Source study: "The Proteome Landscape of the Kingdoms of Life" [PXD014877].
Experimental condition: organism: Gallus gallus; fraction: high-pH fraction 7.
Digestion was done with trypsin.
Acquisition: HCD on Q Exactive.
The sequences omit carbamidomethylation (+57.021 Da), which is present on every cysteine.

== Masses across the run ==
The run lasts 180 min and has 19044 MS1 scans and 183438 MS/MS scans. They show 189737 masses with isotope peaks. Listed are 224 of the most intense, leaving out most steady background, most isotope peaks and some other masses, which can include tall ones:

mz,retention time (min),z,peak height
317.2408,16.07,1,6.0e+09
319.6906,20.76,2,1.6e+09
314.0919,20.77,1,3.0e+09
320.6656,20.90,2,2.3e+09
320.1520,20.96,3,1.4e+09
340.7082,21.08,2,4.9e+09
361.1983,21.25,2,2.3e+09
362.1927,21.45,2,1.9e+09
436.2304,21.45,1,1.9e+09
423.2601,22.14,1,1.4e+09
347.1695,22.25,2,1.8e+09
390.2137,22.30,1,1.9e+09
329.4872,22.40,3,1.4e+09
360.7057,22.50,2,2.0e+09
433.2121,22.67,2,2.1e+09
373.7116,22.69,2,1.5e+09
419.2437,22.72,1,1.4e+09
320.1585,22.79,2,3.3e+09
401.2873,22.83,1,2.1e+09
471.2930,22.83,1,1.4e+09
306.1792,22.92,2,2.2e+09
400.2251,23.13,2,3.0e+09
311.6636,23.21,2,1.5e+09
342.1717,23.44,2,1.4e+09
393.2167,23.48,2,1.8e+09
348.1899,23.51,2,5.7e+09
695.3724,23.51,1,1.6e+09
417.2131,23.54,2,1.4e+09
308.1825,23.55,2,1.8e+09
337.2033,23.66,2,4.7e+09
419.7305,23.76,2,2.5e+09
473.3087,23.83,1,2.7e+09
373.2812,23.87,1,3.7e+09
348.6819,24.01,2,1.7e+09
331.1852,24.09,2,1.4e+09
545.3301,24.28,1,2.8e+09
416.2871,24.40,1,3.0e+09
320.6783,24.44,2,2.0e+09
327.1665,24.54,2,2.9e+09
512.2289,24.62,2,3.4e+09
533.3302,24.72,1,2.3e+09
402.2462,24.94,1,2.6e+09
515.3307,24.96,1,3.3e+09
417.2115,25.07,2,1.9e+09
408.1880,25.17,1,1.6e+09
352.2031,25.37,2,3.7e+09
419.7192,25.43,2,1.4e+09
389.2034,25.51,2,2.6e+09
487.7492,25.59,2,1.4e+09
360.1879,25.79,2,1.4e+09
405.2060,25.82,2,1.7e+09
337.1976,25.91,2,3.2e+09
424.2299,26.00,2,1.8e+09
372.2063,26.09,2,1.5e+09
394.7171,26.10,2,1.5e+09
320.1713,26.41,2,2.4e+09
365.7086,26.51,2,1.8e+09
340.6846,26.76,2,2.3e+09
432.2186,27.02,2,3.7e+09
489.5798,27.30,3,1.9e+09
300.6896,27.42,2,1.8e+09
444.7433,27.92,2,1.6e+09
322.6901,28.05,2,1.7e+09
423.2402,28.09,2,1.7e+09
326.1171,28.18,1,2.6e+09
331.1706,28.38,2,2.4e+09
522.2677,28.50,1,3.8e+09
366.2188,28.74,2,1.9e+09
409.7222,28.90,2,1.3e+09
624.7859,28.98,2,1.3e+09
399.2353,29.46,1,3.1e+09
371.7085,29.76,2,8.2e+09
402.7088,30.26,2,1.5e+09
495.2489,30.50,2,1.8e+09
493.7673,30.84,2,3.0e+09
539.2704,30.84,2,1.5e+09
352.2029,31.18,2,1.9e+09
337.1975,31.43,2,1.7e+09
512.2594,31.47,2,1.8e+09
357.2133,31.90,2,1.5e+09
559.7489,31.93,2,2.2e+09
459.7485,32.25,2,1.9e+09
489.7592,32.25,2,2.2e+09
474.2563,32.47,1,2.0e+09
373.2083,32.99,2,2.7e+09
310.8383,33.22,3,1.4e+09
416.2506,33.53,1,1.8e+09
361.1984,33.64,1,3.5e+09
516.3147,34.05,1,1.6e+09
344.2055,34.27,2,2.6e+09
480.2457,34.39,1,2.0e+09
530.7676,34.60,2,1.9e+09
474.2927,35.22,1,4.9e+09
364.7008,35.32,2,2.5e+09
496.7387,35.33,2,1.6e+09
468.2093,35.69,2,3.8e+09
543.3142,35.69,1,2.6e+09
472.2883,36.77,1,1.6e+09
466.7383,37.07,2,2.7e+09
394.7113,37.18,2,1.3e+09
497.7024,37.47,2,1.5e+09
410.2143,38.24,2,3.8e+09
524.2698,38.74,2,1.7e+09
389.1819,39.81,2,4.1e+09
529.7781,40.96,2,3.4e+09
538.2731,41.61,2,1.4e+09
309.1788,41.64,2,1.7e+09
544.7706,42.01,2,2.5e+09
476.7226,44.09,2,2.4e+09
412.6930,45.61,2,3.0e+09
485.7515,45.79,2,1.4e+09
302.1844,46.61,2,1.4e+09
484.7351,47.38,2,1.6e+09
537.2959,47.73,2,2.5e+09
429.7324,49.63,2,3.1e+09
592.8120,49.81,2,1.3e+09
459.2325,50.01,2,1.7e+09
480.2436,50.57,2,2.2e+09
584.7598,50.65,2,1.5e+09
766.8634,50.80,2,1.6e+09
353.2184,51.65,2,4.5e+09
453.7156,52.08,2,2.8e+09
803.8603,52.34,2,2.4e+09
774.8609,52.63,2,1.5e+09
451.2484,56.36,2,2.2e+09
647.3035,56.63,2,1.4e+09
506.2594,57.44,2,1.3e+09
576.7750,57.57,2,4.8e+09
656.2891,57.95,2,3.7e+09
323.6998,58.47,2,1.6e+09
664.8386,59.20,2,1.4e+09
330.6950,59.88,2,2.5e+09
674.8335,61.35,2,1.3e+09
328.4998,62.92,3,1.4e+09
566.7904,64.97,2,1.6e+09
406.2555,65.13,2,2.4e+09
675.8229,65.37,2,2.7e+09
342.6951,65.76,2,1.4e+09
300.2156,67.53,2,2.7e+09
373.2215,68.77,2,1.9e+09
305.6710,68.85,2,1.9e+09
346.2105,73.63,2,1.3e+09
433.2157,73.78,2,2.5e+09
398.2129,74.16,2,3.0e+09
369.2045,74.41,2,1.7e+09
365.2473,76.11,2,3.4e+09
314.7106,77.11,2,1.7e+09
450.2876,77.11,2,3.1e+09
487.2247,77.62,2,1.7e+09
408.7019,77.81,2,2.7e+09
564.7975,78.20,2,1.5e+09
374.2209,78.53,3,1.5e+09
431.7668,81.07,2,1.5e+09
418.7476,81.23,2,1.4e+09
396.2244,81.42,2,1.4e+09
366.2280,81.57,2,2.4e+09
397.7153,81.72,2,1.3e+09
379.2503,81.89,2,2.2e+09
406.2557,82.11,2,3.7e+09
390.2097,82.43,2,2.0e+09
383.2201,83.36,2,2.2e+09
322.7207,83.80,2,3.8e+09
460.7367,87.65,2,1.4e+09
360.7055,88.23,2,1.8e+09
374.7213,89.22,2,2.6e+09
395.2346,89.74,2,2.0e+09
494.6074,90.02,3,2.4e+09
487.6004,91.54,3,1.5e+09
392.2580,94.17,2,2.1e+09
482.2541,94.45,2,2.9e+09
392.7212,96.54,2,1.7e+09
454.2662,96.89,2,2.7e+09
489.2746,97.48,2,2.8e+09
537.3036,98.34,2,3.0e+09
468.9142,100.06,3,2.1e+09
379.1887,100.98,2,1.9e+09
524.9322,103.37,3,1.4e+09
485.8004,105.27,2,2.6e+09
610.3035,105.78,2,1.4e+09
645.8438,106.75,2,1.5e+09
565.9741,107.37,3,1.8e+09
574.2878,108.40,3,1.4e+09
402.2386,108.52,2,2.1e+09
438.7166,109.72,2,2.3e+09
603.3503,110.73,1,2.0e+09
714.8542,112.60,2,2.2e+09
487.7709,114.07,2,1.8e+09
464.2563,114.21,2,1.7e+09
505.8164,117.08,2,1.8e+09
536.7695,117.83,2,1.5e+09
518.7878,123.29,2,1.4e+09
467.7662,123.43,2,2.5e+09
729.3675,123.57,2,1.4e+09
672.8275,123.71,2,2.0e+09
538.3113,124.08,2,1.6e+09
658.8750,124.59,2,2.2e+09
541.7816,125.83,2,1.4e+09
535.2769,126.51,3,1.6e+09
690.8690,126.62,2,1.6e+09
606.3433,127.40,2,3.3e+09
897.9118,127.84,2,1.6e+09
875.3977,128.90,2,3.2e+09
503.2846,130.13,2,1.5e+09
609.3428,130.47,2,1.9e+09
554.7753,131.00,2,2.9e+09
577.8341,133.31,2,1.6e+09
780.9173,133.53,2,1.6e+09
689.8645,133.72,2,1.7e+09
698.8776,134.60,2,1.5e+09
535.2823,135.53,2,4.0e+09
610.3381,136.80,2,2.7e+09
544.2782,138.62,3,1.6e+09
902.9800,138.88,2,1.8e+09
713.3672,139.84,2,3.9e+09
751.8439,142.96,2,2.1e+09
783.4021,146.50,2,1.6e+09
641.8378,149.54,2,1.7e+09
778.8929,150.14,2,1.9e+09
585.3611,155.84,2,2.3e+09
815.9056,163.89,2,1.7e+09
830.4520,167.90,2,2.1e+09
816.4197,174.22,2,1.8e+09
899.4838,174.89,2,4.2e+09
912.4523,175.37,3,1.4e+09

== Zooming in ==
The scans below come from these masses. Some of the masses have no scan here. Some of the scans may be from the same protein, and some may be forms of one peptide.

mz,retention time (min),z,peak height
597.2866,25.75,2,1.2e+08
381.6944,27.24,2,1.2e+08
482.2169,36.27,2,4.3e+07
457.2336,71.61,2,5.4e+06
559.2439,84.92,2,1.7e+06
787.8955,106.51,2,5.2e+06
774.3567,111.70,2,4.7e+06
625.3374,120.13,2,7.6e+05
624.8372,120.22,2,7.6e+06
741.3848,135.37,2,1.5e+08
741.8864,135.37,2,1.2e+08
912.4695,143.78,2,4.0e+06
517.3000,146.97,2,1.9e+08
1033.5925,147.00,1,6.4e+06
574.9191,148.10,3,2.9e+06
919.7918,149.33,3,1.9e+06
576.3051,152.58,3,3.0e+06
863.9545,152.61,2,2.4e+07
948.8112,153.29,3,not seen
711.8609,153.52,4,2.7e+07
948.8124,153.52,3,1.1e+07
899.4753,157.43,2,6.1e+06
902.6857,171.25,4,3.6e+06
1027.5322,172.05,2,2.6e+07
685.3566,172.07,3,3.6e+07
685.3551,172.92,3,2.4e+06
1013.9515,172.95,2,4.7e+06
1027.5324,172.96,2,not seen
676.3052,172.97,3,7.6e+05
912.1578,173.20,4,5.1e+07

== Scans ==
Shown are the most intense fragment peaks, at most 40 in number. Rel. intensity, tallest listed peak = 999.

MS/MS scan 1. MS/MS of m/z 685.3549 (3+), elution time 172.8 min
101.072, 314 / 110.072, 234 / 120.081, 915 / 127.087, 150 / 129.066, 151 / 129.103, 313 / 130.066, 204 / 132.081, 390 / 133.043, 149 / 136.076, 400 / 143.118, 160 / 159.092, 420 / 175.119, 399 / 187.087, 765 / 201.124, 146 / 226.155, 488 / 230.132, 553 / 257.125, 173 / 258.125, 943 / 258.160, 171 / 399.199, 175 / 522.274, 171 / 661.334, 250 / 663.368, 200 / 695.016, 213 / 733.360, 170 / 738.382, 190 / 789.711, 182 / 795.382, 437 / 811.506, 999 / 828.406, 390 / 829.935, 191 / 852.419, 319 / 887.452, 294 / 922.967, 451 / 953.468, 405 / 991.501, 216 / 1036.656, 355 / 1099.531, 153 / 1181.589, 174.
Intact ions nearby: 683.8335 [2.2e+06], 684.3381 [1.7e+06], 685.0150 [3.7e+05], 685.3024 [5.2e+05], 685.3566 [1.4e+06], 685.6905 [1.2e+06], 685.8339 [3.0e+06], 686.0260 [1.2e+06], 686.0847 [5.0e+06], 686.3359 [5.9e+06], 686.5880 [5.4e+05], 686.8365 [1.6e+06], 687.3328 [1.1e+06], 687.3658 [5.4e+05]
Peak annotations: 101.072: a2, 120.081: immonium F, 129.066: b2, 136.076: immonium Y, 175.119: y1, 257.125: b3, 399.199: b5, 738.382: y6, 852.419: y7, 953.468: y8, 1181.589: y10
Candidate: GAQAAIVVYDITNTDTFVR
ID confidence: 90%
From: Ras-related protein Rab-5C (RAB5C, Q98932)

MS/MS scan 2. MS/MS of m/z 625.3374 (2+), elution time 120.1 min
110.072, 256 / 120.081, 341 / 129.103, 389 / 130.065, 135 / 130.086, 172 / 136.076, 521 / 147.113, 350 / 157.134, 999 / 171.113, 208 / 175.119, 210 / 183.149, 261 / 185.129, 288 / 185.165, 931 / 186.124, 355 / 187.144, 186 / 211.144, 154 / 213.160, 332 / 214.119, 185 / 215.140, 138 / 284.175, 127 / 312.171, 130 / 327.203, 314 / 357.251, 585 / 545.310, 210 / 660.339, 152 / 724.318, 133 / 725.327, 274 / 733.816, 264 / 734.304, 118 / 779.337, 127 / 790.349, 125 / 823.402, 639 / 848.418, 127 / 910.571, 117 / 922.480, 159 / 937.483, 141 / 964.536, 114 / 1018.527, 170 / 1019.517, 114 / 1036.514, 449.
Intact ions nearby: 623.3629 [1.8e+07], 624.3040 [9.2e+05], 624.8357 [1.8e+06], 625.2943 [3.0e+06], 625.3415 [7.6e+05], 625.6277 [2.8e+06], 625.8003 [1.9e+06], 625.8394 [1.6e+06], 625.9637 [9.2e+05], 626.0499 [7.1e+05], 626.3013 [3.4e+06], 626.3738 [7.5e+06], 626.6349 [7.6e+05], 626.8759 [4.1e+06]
Peak annotations: 129.103: y1-H2O, 130.086: y1-NH3, 136.076: immonium Y, 147.113: y1, 183.149: PL-CO internal, 185.165: a2, 186.124: VN-CO internal, 211.144: PL internal, 213.160: b2, 214.119: VN internal, 327.203: b3, 357.251: y3, 545.310: y5, 660.339: y6, 823.402: y7, 1036.514: y9
Candidate: LVNVYDGMPLK isolated at M+1
ID confidence: 99%
From: Exostosin-like 2 (EXTL2, A0A8V0ZXD5)

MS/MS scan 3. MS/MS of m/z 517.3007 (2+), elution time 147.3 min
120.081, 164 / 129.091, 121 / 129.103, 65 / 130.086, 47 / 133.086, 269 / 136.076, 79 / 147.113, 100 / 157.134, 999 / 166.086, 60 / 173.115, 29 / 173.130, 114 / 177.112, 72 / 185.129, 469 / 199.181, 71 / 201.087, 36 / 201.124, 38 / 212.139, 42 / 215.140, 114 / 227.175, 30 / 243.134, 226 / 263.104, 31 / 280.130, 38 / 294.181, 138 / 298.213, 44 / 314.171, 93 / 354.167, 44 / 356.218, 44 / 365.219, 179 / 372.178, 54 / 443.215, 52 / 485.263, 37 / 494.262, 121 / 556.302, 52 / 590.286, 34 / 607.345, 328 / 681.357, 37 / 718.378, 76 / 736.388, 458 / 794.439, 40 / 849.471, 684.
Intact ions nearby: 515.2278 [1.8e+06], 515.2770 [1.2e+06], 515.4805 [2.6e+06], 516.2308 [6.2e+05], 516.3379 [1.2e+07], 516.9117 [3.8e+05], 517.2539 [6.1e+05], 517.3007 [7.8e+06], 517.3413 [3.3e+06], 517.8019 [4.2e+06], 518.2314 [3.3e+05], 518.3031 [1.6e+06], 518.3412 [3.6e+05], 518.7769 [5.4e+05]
Peak annotations: 120.081: immonium F, 129.103: y1-H2O, 130.086: y1-NH3, 147.113: y1, 157.134: a2, 185.129: b2, 199.181: LL-CO internal, 201.087: EA internal, 215.140: LE-CO internal, 227.175: LL internal, 243.134: LE internal, 294.181: y2, 298.213: b3, 314.171: LEA internal, 354.167: ELE-H2O internal, 356.218: LLE internal, 365.219: y3, 372.178: ELE internal, 443.215: ELEA internal, 485.263: LELE internal, 494.262: y4, 607.345: y5, 718.378: y6-H2O, 736.388: y6, 849.471: y7
Candidate: ALLELEAFK
ID confidence: 99%
From: Maleylacetoacetate isomerase (GSTZ1, A0A1D5PN41)

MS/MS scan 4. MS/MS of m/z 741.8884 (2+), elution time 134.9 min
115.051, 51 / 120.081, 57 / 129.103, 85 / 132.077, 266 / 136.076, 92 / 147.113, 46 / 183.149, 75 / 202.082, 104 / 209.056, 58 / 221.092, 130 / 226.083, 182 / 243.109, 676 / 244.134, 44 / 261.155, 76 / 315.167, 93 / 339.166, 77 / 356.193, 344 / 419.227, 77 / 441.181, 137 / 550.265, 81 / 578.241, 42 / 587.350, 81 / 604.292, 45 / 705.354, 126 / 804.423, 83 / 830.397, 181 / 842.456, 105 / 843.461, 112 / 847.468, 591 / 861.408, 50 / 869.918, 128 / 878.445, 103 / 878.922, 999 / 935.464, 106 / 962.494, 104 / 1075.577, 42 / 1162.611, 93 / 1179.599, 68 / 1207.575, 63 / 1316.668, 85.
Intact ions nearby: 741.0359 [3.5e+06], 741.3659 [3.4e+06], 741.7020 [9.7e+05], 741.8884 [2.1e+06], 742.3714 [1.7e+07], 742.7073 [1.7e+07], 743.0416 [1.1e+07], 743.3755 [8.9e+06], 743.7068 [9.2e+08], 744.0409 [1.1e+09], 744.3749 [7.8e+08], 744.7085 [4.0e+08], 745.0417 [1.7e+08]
Peak annotations: 136.076: immonium Y, 221.092: b2, 587.350: y5, 847.468: y7, 962.494: y8, 1075.577: y9, 1162.611: y10
Candidate: YGVSLDPYPTITR isolated at M+1
ID confidence: 99%
From: Maleylacetoacetate isomerase (GSTZ1, A0A1D5PN41)

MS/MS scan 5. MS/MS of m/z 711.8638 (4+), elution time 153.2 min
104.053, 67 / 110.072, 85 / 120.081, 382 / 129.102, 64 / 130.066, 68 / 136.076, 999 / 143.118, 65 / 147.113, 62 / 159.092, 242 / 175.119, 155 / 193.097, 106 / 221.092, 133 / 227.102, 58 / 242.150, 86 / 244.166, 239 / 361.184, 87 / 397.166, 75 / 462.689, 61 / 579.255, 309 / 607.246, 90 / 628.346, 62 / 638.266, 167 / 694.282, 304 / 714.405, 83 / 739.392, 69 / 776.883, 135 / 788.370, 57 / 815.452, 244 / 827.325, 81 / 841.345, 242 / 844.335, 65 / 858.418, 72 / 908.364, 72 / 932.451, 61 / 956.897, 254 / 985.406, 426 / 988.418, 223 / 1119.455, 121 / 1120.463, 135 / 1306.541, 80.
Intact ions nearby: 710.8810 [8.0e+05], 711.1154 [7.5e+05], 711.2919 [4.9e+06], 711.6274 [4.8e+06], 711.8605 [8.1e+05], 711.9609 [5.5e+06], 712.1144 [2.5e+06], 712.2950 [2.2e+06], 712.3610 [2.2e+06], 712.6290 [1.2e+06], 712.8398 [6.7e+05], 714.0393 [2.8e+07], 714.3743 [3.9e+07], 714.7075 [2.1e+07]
Peak annotations: 110.072: immonium H, 120.081: immonium F, 129.102: y1-H2O, 136.076: immonium Y, 147.113: y1, 242.150: b2, 244.166: y2, 714.405: y6, 739.392: b6, 776.883: b13++, 815.452: y7, 858.418: b14++
Candidate: IQFHNVKPECLDAYNSLTEEVLPK
ID confidence: 90%
From: Nipsnap homolog 1 (NIPSNAP1, A0A8V0X4M8)
Further peaks fit a co-eluting peptide: YGPENEHWMFFDSMADR [z=3] - 175.119: y1, 221.092: b2, 361.184: y3, 579.255: y5, 694.282: y6, 988.418: y8, 1119.455: y9

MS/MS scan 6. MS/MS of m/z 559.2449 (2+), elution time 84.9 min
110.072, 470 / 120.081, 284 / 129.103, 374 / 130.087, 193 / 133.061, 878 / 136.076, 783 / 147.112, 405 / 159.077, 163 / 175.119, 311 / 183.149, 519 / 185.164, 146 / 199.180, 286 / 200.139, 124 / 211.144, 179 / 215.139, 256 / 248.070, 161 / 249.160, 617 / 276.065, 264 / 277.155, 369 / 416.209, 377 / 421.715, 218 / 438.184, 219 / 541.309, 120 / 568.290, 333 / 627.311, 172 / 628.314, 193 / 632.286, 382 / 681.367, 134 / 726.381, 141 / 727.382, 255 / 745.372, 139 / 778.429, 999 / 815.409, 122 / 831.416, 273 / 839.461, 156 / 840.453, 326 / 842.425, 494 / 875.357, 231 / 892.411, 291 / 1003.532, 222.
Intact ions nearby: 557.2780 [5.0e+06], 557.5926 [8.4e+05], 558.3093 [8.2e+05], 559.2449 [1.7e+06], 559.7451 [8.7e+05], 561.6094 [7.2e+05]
Peak annotations: 120.081: immonium F, 136.076: immonium Y, 175.119: y1, 248.070: a2, 276.065: b2, 421.715: y6++, 568.290: y4-CH4SO, 632.286: y4, 745.372: y5, 778.429: y6-CH4SO, 842.425: y6
Candidate: DCPIFYM(ox)R
ID confidence: 55%
Alternatives: DCPIYYMR (confidence 40%)
Another sequence also explains some of the peaks.
From: DNA polymerase delta catalytic subunit (POLD1, P28340, Homo sapiens), if the peptide is right

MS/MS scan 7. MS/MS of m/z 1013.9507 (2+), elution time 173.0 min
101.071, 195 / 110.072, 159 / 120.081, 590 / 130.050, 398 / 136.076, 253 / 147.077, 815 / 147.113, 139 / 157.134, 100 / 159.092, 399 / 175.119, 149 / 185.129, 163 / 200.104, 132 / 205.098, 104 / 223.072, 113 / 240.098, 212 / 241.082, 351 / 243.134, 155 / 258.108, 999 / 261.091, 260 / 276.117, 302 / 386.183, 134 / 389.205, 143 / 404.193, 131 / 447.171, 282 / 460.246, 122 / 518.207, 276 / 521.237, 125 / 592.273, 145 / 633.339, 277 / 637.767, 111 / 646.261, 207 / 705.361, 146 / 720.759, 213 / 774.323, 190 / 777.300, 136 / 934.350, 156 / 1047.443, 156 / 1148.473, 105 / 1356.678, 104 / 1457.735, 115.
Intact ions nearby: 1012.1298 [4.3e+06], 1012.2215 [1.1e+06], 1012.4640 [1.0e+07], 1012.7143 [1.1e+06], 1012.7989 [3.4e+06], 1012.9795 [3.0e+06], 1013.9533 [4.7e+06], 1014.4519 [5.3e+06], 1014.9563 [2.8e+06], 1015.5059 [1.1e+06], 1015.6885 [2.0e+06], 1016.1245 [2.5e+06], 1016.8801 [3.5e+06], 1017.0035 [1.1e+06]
Peak annotations: 101.071: immonium Q, 120.081: immonium F, 130.050: y1-NH3, 147.077: y1, 157.134: AL-CO internal, 159.092: immonium W, 185.129: AL internal, 200.104: AQ internal, 205.098: GF internal, 243.134: LE internal, 258.108: y2-H2O, 261.091: b2, 276.117: y2, 386.183: WAQ internal, 389.205: y3, 404.193: GFQA internal, 447.171: b3, 460.246: y4, 518.207: b4, 646.261: b5, 774.323: b6, 934.350: b7, 1047.443: b8, 1148.473: b9
Candidate: MEWAQQCITSGFQALEQ
ID confidence: 99%
From: Maleylacetoacetate isomerase (GSTZ1, A0A1D5PN41)

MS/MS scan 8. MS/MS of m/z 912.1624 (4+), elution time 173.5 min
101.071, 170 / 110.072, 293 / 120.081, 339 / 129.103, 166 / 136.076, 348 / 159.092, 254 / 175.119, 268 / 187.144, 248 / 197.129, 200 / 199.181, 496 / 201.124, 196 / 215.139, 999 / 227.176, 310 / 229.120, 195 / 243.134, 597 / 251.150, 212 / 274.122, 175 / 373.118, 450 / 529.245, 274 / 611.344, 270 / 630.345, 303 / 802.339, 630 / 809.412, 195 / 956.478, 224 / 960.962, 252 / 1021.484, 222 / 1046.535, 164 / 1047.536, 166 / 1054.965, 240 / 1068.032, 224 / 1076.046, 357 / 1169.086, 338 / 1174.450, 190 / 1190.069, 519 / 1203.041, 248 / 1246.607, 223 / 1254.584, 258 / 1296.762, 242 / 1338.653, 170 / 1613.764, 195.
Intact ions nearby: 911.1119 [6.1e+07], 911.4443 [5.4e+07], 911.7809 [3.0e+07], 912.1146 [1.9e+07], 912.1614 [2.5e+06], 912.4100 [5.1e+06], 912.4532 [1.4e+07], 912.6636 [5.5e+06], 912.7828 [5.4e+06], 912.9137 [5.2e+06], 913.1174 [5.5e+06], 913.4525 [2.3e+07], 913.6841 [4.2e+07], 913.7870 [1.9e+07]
Peak annotations: 101.071: immonium Q, 110.072: immonium H, 136.076: immonium Y, 159.092: immonium W, 175.119: y1, 251.150: b2, 373.118: PCD internal, 611.344: y4, 802.339: b7, 1174.450: b10, 1338.653: y11
Candidate: LHSDADYPCDLVGNWNTWYGEQDQAVHLWR
ID confidence: 60%
From: Nipsnap homolog 1 (NIPSNAP1, A0A8V0X4M8), if the peptide is right

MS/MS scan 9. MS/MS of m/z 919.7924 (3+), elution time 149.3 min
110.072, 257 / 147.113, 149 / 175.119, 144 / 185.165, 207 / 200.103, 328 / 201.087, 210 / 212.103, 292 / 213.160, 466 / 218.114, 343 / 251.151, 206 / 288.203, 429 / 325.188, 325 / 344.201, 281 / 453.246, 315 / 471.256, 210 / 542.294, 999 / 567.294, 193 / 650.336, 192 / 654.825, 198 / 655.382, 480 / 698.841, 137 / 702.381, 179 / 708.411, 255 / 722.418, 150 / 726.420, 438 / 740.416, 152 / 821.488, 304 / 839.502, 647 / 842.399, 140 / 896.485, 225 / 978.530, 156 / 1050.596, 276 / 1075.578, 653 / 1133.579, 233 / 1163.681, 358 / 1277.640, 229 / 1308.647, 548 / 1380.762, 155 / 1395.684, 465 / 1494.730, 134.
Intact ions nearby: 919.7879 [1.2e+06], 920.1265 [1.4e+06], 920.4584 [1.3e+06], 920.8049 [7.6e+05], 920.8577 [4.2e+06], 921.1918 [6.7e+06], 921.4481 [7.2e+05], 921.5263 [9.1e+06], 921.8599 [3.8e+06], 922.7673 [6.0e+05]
Peak annotations: 110.072: immonium H, 175.119: y1, 251.151: b2, 288.203: y2, 567.294: b10++, 650.336: b12-H2O++, 702.381: y6, 978.530: y8, 1075.578: y9, 1133.579: b10, 1277.640: y11
Candidate: HLFVHIGQSNPSYSDPYLEAVDIR
ID confidence: 90%
From: Transcriptional enhancer factor TEF-3 (TEAD4, P48984)

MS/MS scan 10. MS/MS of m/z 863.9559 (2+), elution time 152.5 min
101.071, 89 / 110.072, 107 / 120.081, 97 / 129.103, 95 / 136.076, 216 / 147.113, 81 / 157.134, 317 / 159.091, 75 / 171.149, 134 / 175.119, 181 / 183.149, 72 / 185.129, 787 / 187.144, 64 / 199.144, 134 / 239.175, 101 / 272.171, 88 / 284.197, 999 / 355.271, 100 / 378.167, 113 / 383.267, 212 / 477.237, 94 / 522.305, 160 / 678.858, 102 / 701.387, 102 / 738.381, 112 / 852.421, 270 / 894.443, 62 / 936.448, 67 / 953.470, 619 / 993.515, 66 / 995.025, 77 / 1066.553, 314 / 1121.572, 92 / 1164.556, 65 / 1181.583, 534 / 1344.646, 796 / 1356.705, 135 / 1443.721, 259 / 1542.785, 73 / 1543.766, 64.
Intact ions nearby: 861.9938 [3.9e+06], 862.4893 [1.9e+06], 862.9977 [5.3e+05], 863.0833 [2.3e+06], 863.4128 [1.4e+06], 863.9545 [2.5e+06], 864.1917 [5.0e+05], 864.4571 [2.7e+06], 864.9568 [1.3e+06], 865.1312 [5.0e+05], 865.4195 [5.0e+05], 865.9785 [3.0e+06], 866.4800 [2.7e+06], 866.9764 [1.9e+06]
Against scan 1, this peptide measures about 327.15 Da lighter. The peaks in common include scan 1's y1, y6, y7, y8 and y10.
Peak annotations: 120.081: immonium F, 136.076: immonium Y, 157.134: a2, 171.149: VV-CO internal, 175.119: y1, 185.129: b2, 199.144: VV internal, 284.197: b3, 355.271: a4, 378.167: VYD internal, 383.267: b4, 477.237: y8++, 522.305: y4, 738.381: y6, 852.421: y7, 936.448: y8-NH3, 953.470: y8, 1066.553: y9, 1164.556: y10-NH3, 1181.583: y10, 1344.646: y11, 1443.721: y12, 1542.785: y13
Candidate: AIVVYDITNTDTFVR
ID confidence: 99%
From: Ras-related protein Rab-5C (RAB5C, Q98932)

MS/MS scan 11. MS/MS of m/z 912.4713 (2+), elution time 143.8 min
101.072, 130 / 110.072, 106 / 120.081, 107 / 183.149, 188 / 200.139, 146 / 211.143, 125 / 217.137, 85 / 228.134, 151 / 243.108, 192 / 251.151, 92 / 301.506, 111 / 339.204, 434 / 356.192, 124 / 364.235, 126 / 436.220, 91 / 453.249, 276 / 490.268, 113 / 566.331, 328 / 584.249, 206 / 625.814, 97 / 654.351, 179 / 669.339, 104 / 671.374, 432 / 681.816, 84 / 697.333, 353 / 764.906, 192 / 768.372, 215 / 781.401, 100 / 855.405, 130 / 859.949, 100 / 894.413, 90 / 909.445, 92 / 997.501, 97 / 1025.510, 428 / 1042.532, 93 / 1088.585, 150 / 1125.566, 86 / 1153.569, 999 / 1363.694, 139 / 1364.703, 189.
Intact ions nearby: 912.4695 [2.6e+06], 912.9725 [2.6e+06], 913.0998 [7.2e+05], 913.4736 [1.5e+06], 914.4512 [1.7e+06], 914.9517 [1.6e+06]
Peak annotations: 101.072: immonium Q, 110.072: immonium H, 183.149: PL-CO internal, 200.139: NL-CO internal, 211.143: PL internal, 217.137: a2, 228.134: NL internal, 243.108: QN internal, 251.151: HI internal, 339.204: IQP internal, 356.192: LQN internal, 453.249: PLQN internal, 566.331: PLQNL internal, 584.249: b5, 625.814: b12++, 654.351: y6-NH3, 669.339: a6, 671.374: y6, 697.333: b6, 768.372: b7, 781.401: y15-H2O++, 855.405: b8, 859.949: b16++, 894.413: b9-H2O, 1025.510: b10, 1125.566: a11, 1153.569: b11, 1363.694: b13, 1364.703: b13 isotope
Candidate: MISDHIASGIQPLQNLS
ID confidence: 99%
From: Maleylacetoacetate isomerase (GSTZ1, A0A1D5PN41)

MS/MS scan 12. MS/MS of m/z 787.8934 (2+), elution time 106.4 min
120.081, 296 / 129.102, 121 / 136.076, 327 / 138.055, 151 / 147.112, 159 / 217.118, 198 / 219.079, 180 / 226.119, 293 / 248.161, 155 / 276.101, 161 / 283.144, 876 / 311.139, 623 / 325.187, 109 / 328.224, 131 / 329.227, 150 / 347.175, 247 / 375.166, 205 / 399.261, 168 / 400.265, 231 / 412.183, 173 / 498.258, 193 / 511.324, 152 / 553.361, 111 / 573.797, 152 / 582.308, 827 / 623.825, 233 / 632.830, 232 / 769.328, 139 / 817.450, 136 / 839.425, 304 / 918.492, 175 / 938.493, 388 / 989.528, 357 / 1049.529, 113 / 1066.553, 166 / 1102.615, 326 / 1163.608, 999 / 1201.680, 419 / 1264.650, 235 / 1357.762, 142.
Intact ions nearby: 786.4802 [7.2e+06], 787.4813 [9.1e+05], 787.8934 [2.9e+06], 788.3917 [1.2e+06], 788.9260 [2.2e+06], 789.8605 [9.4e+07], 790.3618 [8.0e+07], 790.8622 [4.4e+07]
Peak annotations: 120.081: immonium F, 129.102: y1-H2O, 136.076: immonium Y, 147.112: y1, 226.119: PQ internal, 248.161: y2, 283.144: a2, 311.139: b2, 325.187: PQV internal, 412.183: b3, 498.258: y4, 573.797: y10-NH3++, 582.308: y10++, 623.825: y11-H2O++, 632.830: y11++, 839.425: y7, 938.493: y8, 1049.529: y9-NH3, 1066.553: y9, 1163.608: y10, 1264.650: y11
Candidate: FYTPQVNNISYTK
ID confidence: 99%
From: Actin nucleation-promoting factor WASL (WASL, A0A8V0X6F7)

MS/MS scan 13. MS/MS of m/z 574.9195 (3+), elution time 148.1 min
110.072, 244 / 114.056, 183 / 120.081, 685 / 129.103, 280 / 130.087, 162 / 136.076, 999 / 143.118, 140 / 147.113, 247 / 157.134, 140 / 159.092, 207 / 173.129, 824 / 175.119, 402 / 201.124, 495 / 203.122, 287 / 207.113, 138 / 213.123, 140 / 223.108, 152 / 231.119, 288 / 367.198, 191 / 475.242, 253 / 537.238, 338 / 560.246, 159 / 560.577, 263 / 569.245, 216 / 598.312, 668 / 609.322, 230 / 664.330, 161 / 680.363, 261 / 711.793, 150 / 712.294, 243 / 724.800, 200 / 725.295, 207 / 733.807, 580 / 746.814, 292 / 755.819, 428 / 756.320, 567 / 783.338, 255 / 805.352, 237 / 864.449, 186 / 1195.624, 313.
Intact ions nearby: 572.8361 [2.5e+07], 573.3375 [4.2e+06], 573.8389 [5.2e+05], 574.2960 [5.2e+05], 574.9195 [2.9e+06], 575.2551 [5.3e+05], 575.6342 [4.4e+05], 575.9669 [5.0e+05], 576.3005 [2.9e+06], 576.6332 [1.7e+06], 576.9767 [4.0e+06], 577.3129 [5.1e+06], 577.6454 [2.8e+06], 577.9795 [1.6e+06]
Peak annotations: -
Candidate: unidentified

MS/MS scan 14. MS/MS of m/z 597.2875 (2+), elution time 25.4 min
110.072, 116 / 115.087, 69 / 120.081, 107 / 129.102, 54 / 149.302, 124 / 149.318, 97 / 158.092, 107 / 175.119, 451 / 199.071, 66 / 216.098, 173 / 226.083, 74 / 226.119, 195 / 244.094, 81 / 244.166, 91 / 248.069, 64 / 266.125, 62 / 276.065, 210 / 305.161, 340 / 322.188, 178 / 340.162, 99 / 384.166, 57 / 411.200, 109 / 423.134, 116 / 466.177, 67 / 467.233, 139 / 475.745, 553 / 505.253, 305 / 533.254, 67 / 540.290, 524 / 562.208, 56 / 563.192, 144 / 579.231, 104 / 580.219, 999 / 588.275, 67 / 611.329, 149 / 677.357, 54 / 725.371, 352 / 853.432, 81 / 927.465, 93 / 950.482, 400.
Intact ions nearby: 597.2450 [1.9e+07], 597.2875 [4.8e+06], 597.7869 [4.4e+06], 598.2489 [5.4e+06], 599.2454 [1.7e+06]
Peak annotations: 158.092: y1-NH3, 175.119: y1, 216.098: a2, 226.083: b2-H2O, 226.119: PQ internal, 244.094: b2, 340.162: PQN internal, 411.200: PQNA internal, 467.233: y10-NH3++, 475.745: y10++, 540.290: y6, 611.329: y7, 725.371: y8, 853.432: y9, 950.482: y10
Candidate: NEPQNAPGGPGR
ID confidence: 99%
From: Ras-related protein Rab-5C (RAB5C, Q98932)

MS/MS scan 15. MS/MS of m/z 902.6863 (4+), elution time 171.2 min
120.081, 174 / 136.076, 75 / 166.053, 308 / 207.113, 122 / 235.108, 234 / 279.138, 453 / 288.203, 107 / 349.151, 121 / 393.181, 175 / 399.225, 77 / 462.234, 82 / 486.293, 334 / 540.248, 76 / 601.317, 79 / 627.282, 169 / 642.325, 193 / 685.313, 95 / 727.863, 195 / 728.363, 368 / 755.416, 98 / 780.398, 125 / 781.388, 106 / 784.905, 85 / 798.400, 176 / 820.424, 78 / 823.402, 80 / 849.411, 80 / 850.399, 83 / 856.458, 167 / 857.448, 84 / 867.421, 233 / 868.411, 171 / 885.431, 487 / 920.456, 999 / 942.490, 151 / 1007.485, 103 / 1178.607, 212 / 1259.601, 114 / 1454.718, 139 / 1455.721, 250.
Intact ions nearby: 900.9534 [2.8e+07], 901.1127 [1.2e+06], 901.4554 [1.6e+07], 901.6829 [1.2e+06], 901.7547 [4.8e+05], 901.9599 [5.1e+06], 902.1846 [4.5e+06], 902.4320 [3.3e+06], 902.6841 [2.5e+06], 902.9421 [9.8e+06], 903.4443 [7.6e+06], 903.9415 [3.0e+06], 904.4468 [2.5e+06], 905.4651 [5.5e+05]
Peak annotations: 120.081: immonium F, 486.293: y4, 601.317: y5, 885.431: y16-H2O++, 942.490: y8
Candidate: ADIGTPSNFQHIGHVGWDPNTGFDVNNLDPELK isolated at M+3
ID confidence: 55%
From: Actin nucleation-promoting factor WASL (WASL, A0A8V0X6F7), if the peptide is right

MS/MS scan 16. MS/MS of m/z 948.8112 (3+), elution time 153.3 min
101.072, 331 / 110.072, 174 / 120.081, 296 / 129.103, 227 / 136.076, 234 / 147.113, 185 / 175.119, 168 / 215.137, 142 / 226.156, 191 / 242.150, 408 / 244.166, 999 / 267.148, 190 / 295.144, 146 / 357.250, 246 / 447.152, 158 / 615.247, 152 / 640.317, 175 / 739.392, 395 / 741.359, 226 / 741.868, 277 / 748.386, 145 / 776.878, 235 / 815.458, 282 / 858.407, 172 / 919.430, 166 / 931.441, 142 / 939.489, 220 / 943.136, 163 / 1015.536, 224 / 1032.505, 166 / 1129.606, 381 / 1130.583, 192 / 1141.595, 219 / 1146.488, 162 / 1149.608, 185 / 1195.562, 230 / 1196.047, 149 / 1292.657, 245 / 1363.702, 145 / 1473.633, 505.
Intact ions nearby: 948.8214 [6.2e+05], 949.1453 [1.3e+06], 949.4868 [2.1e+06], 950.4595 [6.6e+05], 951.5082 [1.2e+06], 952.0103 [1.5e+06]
The same neutral mass as scan 5, at another charge and at about the same time. Shared peaks include that scan's b2, b6, b13++, b14++, y1, y2 and y7.
Peak annotations: 101.072: immonium Q, 110.072: immonium H, 120.081: immonium F, 129.103: y1-H2O, 136.076: immonium Y, 147.113: y1, 215.137: LT internal, 226.156: y2-H2O, 242.150: b2, 244.166: y2, 357.250: y3, 640.317: b5, 739.392: b6, 741.359: b12++, 776.878: b13++, 815.458: y7, 858.407: b14++, 943.136: precursor-NH3+++, 1129.606: y10, 1292.657: y11, 1363.702: y12
Candidate: IQFHNVKPECLDAYNSLTEEVLPK
ID confidence: 90%
From: Nipsnap homolog 1 (NIPSNAP1, A0A8V0X4M8)

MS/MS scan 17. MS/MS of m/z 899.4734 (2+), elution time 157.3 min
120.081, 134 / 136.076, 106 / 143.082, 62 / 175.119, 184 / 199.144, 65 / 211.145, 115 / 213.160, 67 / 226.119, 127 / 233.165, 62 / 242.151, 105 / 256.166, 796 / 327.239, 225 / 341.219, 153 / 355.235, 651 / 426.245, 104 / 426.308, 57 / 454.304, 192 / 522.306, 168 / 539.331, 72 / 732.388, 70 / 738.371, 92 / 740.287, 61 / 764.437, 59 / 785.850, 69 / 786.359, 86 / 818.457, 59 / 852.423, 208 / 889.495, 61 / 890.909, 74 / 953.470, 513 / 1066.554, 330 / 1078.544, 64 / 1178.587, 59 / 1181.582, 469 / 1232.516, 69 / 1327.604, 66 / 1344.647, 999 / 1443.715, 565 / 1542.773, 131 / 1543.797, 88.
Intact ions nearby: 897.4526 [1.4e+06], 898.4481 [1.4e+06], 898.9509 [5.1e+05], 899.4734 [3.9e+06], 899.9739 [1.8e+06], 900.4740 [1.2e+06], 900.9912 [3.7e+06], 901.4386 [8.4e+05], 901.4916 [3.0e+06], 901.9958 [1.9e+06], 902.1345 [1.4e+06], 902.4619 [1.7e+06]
Relative to scan 10, the neutral mass is about 71.03 Da heavier. Recurring here: scan 10's y4, y7, y8, y9, y10, y11, y12 and y13. Moved by the same mass: scan 10's b2 to 256.166 (b3 here), b3 to 355.235 (b4 here), b4 to 454.304 (b5 here).
Peak annotations: 120.081: immonium F, 136.076: immonium Y, 143.082: b2, 175.119: y1, 199.144: VV internal, 213.160: IV internal, 256.166: b3, 327.239: a4, 355.235: b4, 426.308: a5, 454.304: b5, 522.306: y4, 732.388: b7, 852.423: y7, 953.470: y8, 1066.554: y9, 1181.582: y10, 1344.647: y11, 1443.715: y12, 1542.773: y13
Candidate: AAIVVYDITNTDTFVR
ID confidence: 99%
From: Ras-related protein Rab-5C (RAB5C, Q98932)

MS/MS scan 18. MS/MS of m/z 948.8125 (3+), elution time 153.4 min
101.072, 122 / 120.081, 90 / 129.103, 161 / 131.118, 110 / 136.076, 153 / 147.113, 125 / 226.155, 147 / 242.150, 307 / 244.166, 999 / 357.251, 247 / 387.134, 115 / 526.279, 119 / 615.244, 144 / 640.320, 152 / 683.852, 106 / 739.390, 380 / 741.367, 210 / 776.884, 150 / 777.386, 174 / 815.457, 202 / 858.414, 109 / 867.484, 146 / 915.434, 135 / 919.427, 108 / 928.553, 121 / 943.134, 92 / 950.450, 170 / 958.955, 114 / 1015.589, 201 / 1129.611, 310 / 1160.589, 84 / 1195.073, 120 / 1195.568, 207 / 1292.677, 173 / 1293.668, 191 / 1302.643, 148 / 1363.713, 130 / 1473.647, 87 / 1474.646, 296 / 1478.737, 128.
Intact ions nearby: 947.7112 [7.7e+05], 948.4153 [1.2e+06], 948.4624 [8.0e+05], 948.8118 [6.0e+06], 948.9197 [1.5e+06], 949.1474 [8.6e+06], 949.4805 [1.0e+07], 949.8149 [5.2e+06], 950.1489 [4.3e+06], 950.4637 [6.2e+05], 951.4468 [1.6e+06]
The same precursor as scan 16 and at about the same time. The peaks in common include scan 16's b14++, y1, y2, y3, y7, y10, y11 and y12.
Peak annotations: 101.072: immonium Q, 120.081: immonium F, 129.103: y1-H2O, 136.076: immonium Y, 147.113: y1, 226.155: y2-H2O, 242.150: b2, 244.166: y2, 357.251: y3, 387.134: PEC internal, 526.279: b4, 615.244: PECLD internal, 640.320: b5, 683.852: b11++, 739.390: b6, 741.367: b12++, 776.884: b13++, 777.386: b13++ isotope, 815.457: y7, 858.414: b14++, 867.484: b7, 915.434: b15++, 943.134: precursor-NH3+++, 958.955: b16++, 1129.611: y10, 1195.073: b20++, 1195.568: b20++ isotope, 1292.677: y11, 1363.713: y12, 1478.737: y13
Candidate: IQFHNVKPECLDAYNSLTEEVLPK
ID confidence: 99%
From: Nipsnap homolog 1 (NIPSNAP1, A0A8V0X4M8)

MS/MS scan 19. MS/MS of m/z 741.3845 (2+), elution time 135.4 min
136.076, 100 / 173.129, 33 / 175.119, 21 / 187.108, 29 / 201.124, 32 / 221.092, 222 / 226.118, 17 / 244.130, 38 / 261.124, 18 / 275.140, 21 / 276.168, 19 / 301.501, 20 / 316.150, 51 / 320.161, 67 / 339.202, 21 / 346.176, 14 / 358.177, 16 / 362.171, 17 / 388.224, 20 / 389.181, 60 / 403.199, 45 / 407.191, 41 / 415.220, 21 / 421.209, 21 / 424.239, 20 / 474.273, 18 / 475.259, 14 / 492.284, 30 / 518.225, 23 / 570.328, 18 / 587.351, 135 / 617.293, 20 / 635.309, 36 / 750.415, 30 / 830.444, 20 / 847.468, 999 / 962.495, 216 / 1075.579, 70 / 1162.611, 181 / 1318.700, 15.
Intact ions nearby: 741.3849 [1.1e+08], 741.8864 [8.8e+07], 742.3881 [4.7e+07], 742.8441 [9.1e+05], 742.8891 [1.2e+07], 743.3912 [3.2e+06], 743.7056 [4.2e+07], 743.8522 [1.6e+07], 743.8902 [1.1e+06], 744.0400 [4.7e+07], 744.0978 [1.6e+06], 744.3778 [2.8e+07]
Peak annotations: 136.076: immonium Y, 173.129: SL-CO internal, 175.119: y1, 187.108: VS internal, 201.124: SL internal, 221.092: b2, 226.118: GVS-H2O internal, 244.130: GVS internal, 261.124: PY internal, 276.168: y2, 316.150: SLD internal, 320.161: b3, 358.177: PYP internal, 362.171: YPT internal, 389.181: b4-H2O, 407.191: b4, 415.220: VSLD internal, 424.239: y7++, 475.259: YPTI internal, 570.328: y5-NH3, 587.351: y5, 617.293: b6-H2O, 635.309: b6, 750.415: y6, 830.444: y7-NH3, 847.468: y7, 962.495: y8, 1075.579: y9, 1162.611: y10, 1318.700: y12
Candidate: YGVSLDPYPTITR
ID confidence: 99%
From: Maleylacetoacetate isomerase (GSTZ1, A0A1D5PN41)

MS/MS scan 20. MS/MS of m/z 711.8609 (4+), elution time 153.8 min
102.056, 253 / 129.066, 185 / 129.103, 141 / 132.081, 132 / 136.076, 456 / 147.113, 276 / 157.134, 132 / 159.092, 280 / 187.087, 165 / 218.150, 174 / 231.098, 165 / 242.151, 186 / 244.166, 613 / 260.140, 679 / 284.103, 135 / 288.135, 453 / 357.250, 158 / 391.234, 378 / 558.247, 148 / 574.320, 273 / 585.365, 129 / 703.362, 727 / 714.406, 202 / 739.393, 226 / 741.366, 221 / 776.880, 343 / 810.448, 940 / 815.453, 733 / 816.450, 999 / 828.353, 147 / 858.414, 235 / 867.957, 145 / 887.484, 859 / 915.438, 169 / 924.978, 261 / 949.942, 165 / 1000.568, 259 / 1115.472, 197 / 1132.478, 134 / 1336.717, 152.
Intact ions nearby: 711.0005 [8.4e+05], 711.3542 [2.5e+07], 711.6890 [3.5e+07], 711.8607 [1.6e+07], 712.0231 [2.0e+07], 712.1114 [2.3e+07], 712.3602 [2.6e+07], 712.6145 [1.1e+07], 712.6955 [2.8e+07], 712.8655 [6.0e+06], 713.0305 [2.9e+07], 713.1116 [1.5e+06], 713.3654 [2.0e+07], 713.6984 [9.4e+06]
The same neutral mass as scan 18, at another charge and at about the same time. Shared peaks include scan 18's b12++, b13++, b14++, b15++, y1, y2, y3 and y7.
Peak annotations: 102.056: immonium E, 129.103: y1-H2O, 136.076: immonium Y, 147.113: y1, 242.151: b2, 244.166: y2, 357.250: y3, 585.365: y5, 714.406: y6, 739.393: b6, 741.366: b12++, 776.880: b13++, 815.453: y7, 858.414: b14++, 915.438: b15++, 949.942: b16-H2O++
Candidate: IQFHNVKPECLDAYNSLTEEVLPK
ID confidence: 99%
From: Nipsnap homolog 1 (NIPSNAP1, A0A8V0X4M8)

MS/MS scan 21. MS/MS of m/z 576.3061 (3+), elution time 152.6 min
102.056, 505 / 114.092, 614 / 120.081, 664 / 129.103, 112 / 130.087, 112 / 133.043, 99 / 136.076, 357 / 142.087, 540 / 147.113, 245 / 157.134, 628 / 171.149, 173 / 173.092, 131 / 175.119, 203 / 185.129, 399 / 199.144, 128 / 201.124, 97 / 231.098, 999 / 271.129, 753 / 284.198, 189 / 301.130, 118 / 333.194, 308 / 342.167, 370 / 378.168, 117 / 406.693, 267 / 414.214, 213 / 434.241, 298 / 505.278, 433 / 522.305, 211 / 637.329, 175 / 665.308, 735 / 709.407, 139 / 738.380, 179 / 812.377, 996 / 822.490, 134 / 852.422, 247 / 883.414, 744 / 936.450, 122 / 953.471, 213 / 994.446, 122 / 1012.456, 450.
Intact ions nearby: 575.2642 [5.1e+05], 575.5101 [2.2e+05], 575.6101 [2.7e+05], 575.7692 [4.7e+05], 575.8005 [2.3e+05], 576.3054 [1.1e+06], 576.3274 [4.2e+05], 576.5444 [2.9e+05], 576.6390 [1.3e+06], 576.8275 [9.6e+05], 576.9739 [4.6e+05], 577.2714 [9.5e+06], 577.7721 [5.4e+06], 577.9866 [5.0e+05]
The same neutral mass as scan 10, at another charge and at about the same time. Recurring here: scan 10's b2, b3, y1, y4, y6, y7 and y8.
Peak annotations: 120.081: immonium F, 136.076: immonium Y, 157.134: a2, 175.119: y1, 185.129: b2, 284.198: b3, 378.168: VYD internal, 505.278: y4-NH3, 522.305: y4, 637.329: y5, 738.380: y6, 852.422: y7, 936.450: y8-NH3, 953.471: y8
Candidate: AIVVYDITNTDTFVR
ID confidence: 99%
From: Ras-related protein Rab-5C (RAB5C, Q98932)

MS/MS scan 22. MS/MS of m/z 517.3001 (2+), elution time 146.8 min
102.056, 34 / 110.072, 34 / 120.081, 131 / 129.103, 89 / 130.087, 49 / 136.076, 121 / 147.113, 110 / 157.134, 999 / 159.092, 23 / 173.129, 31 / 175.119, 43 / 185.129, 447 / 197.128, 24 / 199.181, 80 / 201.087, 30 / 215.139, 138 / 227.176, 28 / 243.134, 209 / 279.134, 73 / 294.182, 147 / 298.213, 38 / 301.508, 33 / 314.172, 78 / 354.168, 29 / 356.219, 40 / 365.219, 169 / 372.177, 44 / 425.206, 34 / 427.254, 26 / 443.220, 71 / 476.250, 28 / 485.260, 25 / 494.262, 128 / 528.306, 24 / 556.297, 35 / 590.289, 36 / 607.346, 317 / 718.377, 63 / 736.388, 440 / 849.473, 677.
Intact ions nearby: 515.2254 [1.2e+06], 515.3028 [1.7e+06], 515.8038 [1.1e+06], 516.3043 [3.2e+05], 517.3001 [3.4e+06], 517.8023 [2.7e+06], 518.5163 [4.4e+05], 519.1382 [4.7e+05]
Same precursor as scan 3. The peaks in common include that scan's b3, y1, y2, y3, y4, y5, y6 and y7.
Peak annotations: 102.056: immonium E, 120.081: immonium F, 129.103: y1-H2O, 130.087: y1-NH3, 147.113: y1, 157.134: a2, 185.129: b2, 199.181: LL-CO internal, 201.087: EA internal, 215.139: LE-CO internal, 227.176: LL internal, 243.134: LE internal, 294.182: y2, 298.213: b3, 314.172: LEA internal, 354.168: ELE-H2O internal, 356.219: LLE internal, 365.219: y3, 372.177: ELE internal, 427.254: b4, 476.250: y4-H2O, 485.260: LELE internal, 494.262: y4, 607.346: y5, 718.377: y6-H2O, 736.388: y6, 849.473: y7
Candidate: ALLELEAFK
ID confidence: 99%
From: Maleylacetoacetate isomerase (GSTZ1, A0A1D5PN41)

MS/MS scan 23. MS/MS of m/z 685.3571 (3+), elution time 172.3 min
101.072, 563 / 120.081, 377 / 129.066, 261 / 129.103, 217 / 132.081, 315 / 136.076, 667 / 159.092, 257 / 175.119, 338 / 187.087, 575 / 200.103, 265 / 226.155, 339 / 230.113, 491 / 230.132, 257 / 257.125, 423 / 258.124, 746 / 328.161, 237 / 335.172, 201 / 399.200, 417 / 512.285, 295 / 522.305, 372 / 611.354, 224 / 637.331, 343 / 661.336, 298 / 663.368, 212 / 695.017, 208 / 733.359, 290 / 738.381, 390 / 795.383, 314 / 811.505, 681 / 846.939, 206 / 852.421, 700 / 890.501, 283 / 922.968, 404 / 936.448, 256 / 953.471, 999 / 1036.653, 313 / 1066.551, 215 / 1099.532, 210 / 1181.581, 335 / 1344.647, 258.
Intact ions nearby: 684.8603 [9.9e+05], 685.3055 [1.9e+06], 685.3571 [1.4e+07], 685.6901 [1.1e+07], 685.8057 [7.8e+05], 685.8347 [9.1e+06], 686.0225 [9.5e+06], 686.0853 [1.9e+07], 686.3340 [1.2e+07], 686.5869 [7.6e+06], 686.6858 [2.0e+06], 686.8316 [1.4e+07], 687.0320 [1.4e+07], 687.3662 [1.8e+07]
Same precursor as scan 1. Recurring here: scan 1's b2, b3, b5, y1, y6, y7, y8 and y10.
Peak annotations: 101.072: a2, 120.081: immonium F, 129.066: b2, 136.076: immonium Y, 175.119: y1, 200.103: AQ internal, 257.125: b3, 328.161: b4, 399.200: b5, 512.285: b6, 522.305: y4, 611.354: b7, 637.331: y5, 738.381: y6, 852.421: y7, 936.448: y8-NH3, 953.471: y8, 1066.551: y9, 1181.581: y10, 1344.647: y11
Candidate: GAQAAIVVYDITNTDTFVR
ID confidence: 99%
From: Ras-related protein Rab-5C (RAB5C, Q98932)

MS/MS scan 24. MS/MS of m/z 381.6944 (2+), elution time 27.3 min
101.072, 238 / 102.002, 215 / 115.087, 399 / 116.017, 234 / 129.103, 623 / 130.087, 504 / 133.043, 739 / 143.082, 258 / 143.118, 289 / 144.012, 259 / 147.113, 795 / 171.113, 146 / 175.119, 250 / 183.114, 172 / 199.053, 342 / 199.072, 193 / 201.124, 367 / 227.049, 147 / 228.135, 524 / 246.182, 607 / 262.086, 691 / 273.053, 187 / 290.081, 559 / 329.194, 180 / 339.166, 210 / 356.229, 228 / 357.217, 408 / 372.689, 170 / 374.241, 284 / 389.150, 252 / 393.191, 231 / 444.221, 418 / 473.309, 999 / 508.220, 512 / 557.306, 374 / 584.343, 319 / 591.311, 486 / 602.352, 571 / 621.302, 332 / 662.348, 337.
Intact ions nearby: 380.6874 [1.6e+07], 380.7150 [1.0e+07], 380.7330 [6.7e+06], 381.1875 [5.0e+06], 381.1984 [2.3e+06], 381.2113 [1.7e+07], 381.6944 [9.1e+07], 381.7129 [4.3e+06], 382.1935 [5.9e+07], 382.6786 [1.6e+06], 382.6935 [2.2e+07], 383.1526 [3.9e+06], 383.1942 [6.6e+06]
Peak annotations: 129.103: y1-H2O, 130.087: y1-NH3, 133.043: a1, 143.118: VA-CO internal, 147.113: y1, 171.113: VA internal, 228.135: VAG internal, 246.182: y2, 262.086: a2, 290.081: b2, 356.229: y4-H2O, 357.217: y4-NH3, 372.689: precursor-H2O++, 374.241: y4, 389.150: b3, 473.309: y5, 584.343: y6-H2O, 602.352: y6
Candidate: CEVAGVK
ID confidence: 99%
From: Follistatin like 4 (FSTL4, F1MER8, Bos taurus)

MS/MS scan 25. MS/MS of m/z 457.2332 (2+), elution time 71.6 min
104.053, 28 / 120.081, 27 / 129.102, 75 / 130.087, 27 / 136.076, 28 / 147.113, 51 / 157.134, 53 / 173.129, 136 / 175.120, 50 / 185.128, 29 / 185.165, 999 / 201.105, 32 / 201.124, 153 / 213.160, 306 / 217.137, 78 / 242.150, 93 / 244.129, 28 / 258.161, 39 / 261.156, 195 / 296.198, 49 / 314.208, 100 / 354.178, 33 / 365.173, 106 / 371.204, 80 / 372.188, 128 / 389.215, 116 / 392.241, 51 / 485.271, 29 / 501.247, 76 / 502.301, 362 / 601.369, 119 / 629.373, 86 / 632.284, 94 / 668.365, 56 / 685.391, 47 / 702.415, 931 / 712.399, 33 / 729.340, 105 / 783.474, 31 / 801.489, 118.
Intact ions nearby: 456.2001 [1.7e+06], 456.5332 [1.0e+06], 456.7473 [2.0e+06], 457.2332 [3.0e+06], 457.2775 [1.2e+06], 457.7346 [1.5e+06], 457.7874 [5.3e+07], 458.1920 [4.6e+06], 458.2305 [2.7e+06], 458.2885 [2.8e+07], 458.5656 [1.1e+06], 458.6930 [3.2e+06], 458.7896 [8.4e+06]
Peak annotations: 104.053: immonium M, 136.076: immonium Y, 157.134: a2, 175.120: y1, 185.128: b2, 365.173: y5++, 501.247: y3, 632.284: y4, 729.340: y5
Candidate: LAPMYYR
ID confidence: 55%
From: Ras-related protein Rab-5C (RAB5C, Q98932) (or a close relative), if the peptide is right

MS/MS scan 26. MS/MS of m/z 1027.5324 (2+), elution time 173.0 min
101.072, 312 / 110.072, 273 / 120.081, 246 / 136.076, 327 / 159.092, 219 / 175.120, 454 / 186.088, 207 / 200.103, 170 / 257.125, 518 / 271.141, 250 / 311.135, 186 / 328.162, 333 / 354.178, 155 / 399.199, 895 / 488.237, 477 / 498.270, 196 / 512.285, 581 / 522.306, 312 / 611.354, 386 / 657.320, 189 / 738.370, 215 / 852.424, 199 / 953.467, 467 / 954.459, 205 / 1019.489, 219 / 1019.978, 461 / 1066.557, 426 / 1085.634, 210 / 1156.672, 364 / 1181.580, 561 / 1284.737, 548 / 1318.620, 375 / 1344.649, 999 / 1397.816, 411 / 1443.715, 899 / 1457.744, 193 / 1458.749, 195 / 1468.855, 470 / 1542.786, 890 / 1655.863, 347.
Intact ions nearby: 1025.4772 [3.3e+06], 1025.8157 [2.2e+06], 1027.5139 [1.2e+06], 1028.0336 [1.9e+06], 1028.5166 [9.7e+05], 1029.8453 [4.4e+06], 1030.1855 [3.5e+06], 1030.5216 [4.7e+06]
The same neutral mass as scan 23, in a different charge state. Shared peaks include scan 23's b7, y1, y4, y7, y8, y9, y10 and y11.
Peak annotations: 101.072: a2, 120.081: immonium F, 136.076: immonium Y, 175.120: y1, 200.103: AQ internal, 257.125: b3, 271.141: AQA internal, 311.135: b4-NH3, 328.162: b4, 399.199: b5, 512.285: b6, 522.306: y4, 611.354: b7, 852.424: y7, 953.467: y8, 1066.557: y9, 1181.580: y10, 1344.649: y11, 1443.715: y12, 1542.786: y13, 1655.863: y14
Candidate: GAQAAIVVYDITNTDTFVR
ID confidence: 99%
From: Ras-related protein Rab-5C (RAB5C, Q98932)

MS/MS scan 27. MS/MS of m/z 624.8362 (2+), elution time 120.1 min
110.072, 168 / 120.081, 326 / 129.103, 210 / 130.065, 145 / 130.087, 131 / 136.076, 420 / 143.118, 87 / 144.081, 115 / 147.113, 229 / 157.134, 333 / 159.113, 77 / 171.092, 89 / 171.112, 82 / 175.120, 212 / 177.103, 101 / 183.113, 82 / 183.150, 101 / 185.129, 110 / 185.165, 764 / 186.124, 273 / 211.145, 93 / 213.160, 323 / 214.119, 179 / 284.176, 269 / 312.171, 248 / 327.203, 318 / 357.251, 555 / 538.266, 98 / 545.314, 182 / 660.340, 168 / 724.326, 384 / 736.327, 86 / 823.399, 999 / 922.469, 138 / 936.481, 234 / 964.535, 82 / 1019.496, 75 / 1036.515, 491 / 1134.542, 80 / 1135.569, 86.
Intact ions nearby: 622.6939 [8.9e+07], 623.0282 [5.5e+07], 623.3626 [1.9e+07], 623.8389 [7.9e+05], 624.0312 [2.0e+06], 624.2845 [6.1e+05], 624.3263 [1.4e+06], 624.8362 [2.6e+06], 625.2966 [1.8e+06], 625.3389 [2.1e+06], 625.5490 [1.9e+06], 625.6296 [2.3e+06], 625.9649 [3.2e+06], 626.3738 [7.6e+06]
Peak annotations: 129.103: y1-H2O, 130.087: y1-NH3, 136.076: immonium Y, 147.113: y1, 183.150: PL-CO internal, 185.165: a2, 186.124: VN-CO internal, 211.145: PL internal, 213.160: b2, 214.119: VN internal, 327.203: b3, 357.251: y3, 545.314: y5, 660.340: y6, 823.399: y7, 922.469: y8, 1019.496: y9-NH3, 1036.515: y9
Candidate: LVNVYDGMPLK
ID confidence: 99%
From: Exostosin-like 2 (EXTL2, A0A8V0ZXD5)

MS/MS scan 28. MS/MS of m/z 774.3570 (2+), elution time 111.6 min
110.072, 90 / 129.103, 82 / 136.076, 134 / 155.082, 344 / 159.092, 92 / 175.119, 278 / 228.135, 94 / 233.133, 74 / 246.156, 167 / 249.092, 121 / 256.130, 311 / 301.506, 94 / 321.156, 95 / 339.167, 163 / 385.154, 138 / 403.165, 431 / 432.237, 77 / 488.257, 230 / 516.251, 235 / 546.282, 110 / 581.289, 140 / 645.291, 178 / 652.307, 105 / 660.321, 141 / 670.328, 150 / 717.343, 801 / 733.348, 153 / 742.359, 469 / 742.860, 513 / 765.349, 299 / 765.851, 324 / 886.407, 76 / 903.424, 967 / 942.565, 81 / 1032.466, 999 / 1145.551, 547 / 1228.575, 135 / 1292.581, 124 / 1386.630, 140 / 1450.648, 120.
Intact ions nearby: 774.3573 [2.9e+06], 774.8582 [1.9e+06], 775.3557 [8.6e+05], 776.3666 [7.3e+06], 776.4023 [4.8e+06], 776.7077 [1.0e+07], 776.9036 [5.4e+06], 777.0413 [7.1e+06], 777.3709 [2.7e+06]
Peak annotations: 155.082: b2, 159.092: immonium W, 175.119: y1, 228.135: a3, 246.156: y2, 249.092: TM(ox) internal, 256.130: b3, 339.167: b4-CH4SO, 385.154: b4-H2O, 403.165: b4, 432.237: y3, 488.257: a5, 516.251: b5, 546.282: y4, 645.291: b6, 660.321: y5, 717.343: y6, 742.359: precursor-CH4SO++, 742.860: precursor-CH4SO++ isotope, 765.349: precursor-H2O++, 765.851: precursor-NH3++, 903.424: y7, 1032.466: y8, 1145.551: y9, 1292.581: y10, 1450.648: y12
Candidate: PGTM(ox)IEWGNNWAR
ID confidence: 99%
From: Nipsnap homolog 1 (NIPSNAP1, A0A8V0X4M8) (or a close relative)

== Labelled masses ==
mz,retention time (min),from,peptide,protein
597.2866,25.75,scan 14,NEPQNAPGGPGR,RAB5C
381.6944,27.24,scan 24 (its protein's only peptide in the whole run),CEVAGVK,FSTL4 (rests on one peptide)
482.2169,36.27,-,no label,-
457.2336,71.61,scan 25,LAPMYYR (uncertain),"RAB5C (or a close relative), if the peptide is right"
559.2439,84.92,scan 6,DCPIFYM(ox)R (uncertain),"POLD1, if the peptide is right"
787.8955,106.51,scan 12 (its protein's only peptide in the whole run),FYTPQVNNISYTK,WASL (rests on one peptide)
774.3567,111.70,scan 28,PGTM(ox)IEWGNNWAR,NIPSNAP1 (or a close relative)
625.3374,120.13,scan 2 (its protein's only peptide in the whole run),LVNVYDGMPLK isolated at M+1,EXTL2 (rests on one peptide)
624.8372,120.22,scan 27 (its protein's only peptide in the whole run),LVNVYDGMPLK,EXTL2 (rests on one peptide)
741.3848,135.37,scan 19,YGVSLDPYPTITR,GSTZ1
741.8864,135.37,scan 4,YGVSLDPYPTITR isolated at M+1,GSTZ1
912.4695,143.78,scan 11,MISDHIASGIQPLQNLS,GSTZ1
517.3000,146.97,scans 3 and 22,ALLELEAFK,GSTZ1
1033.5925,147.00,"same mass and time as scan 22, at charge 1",ALLELEAFK,GSTZ1
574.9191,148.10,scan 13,no label,-
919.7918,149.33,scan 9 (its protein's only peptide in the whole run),HLFVHIGQSNPSYSDPYLEAVDIR,TEAD4 (rests on one peptide)
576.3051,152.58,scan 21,AIVVYDITNTDTFVR,RAB5C
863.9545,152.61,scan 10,AIVVYDITNTDTFVR,RAB5C
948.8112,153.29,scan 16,IQFHNVKPECLDAYNSLTEEVLPK,NIPSNAP1
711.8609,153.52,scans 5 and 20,IQFHNVKPECLDAYNSLTEEVLPK,NIPSNAP1
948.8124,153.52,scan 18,IQFHNVKPECLDAYNSLTEEVLPK,NIPSNAP1
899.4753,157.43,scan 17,AAIVVYDITNTDTFVR,RAB5C
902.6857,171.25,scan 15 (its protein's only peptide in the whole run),ADIGTPSNFQHIGHVGWDPNTGFDVNNLDPELK isolated at M+3 (uncertain),"WASL, if the peptide is right (rests on one peptide)"
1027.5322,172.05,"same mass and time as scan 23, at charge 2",GAQAAIVVYDITNTDTFVR,RAB5C
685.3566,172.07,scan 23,GAQAAIVVYDITNTDTFVR,RAB5C
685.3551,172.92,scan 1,GAQAAIVVYDITNTDTFVR,RAB5C
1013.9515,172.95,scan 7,MEWAQQCITSGFQALEQ,GSTZ1
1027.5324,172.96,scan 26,GAQAAIVVYDITNTDTFVR,RAB5C
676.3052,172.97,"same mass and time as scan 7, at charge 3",MEWAQQCITSGFQALEQ,GSTZ1
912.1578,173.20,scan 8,LHSDADYPCDLVGNWNTWYGEQDQAVHLWR (uncertain),"NIPSNAP1, if the peptide is right"

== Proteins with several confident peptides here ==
- Scans 1, 10, 14, 17, 21, 23 and 26: 4 peptides of Ras-related protein Rab-5C (RAB5C, Q98932). These scans cover residues 93-111 and 185-196 of its 216 residues. Scan 25 may belong here too.
- Scans 3, 4, 7, 11, 19 and 22: 4 peptides of Maleylacetoacetate isomerase (GSTZ1, A0A1D5PN41). These scans cover residues 101-117, 127-143, 175-187 and 191-199 of its 215 residues.
- Scans 5, 16, 18, 20 and 28: 2 peptides of Nipsnap homolog 1 (NIPSNAP1, A0A8V0X4M8). These scans cover residues 212-235 and 332-344 of its 422 residues. 1 of the peptides could also come from a close relative. Scan 8 may belong here too.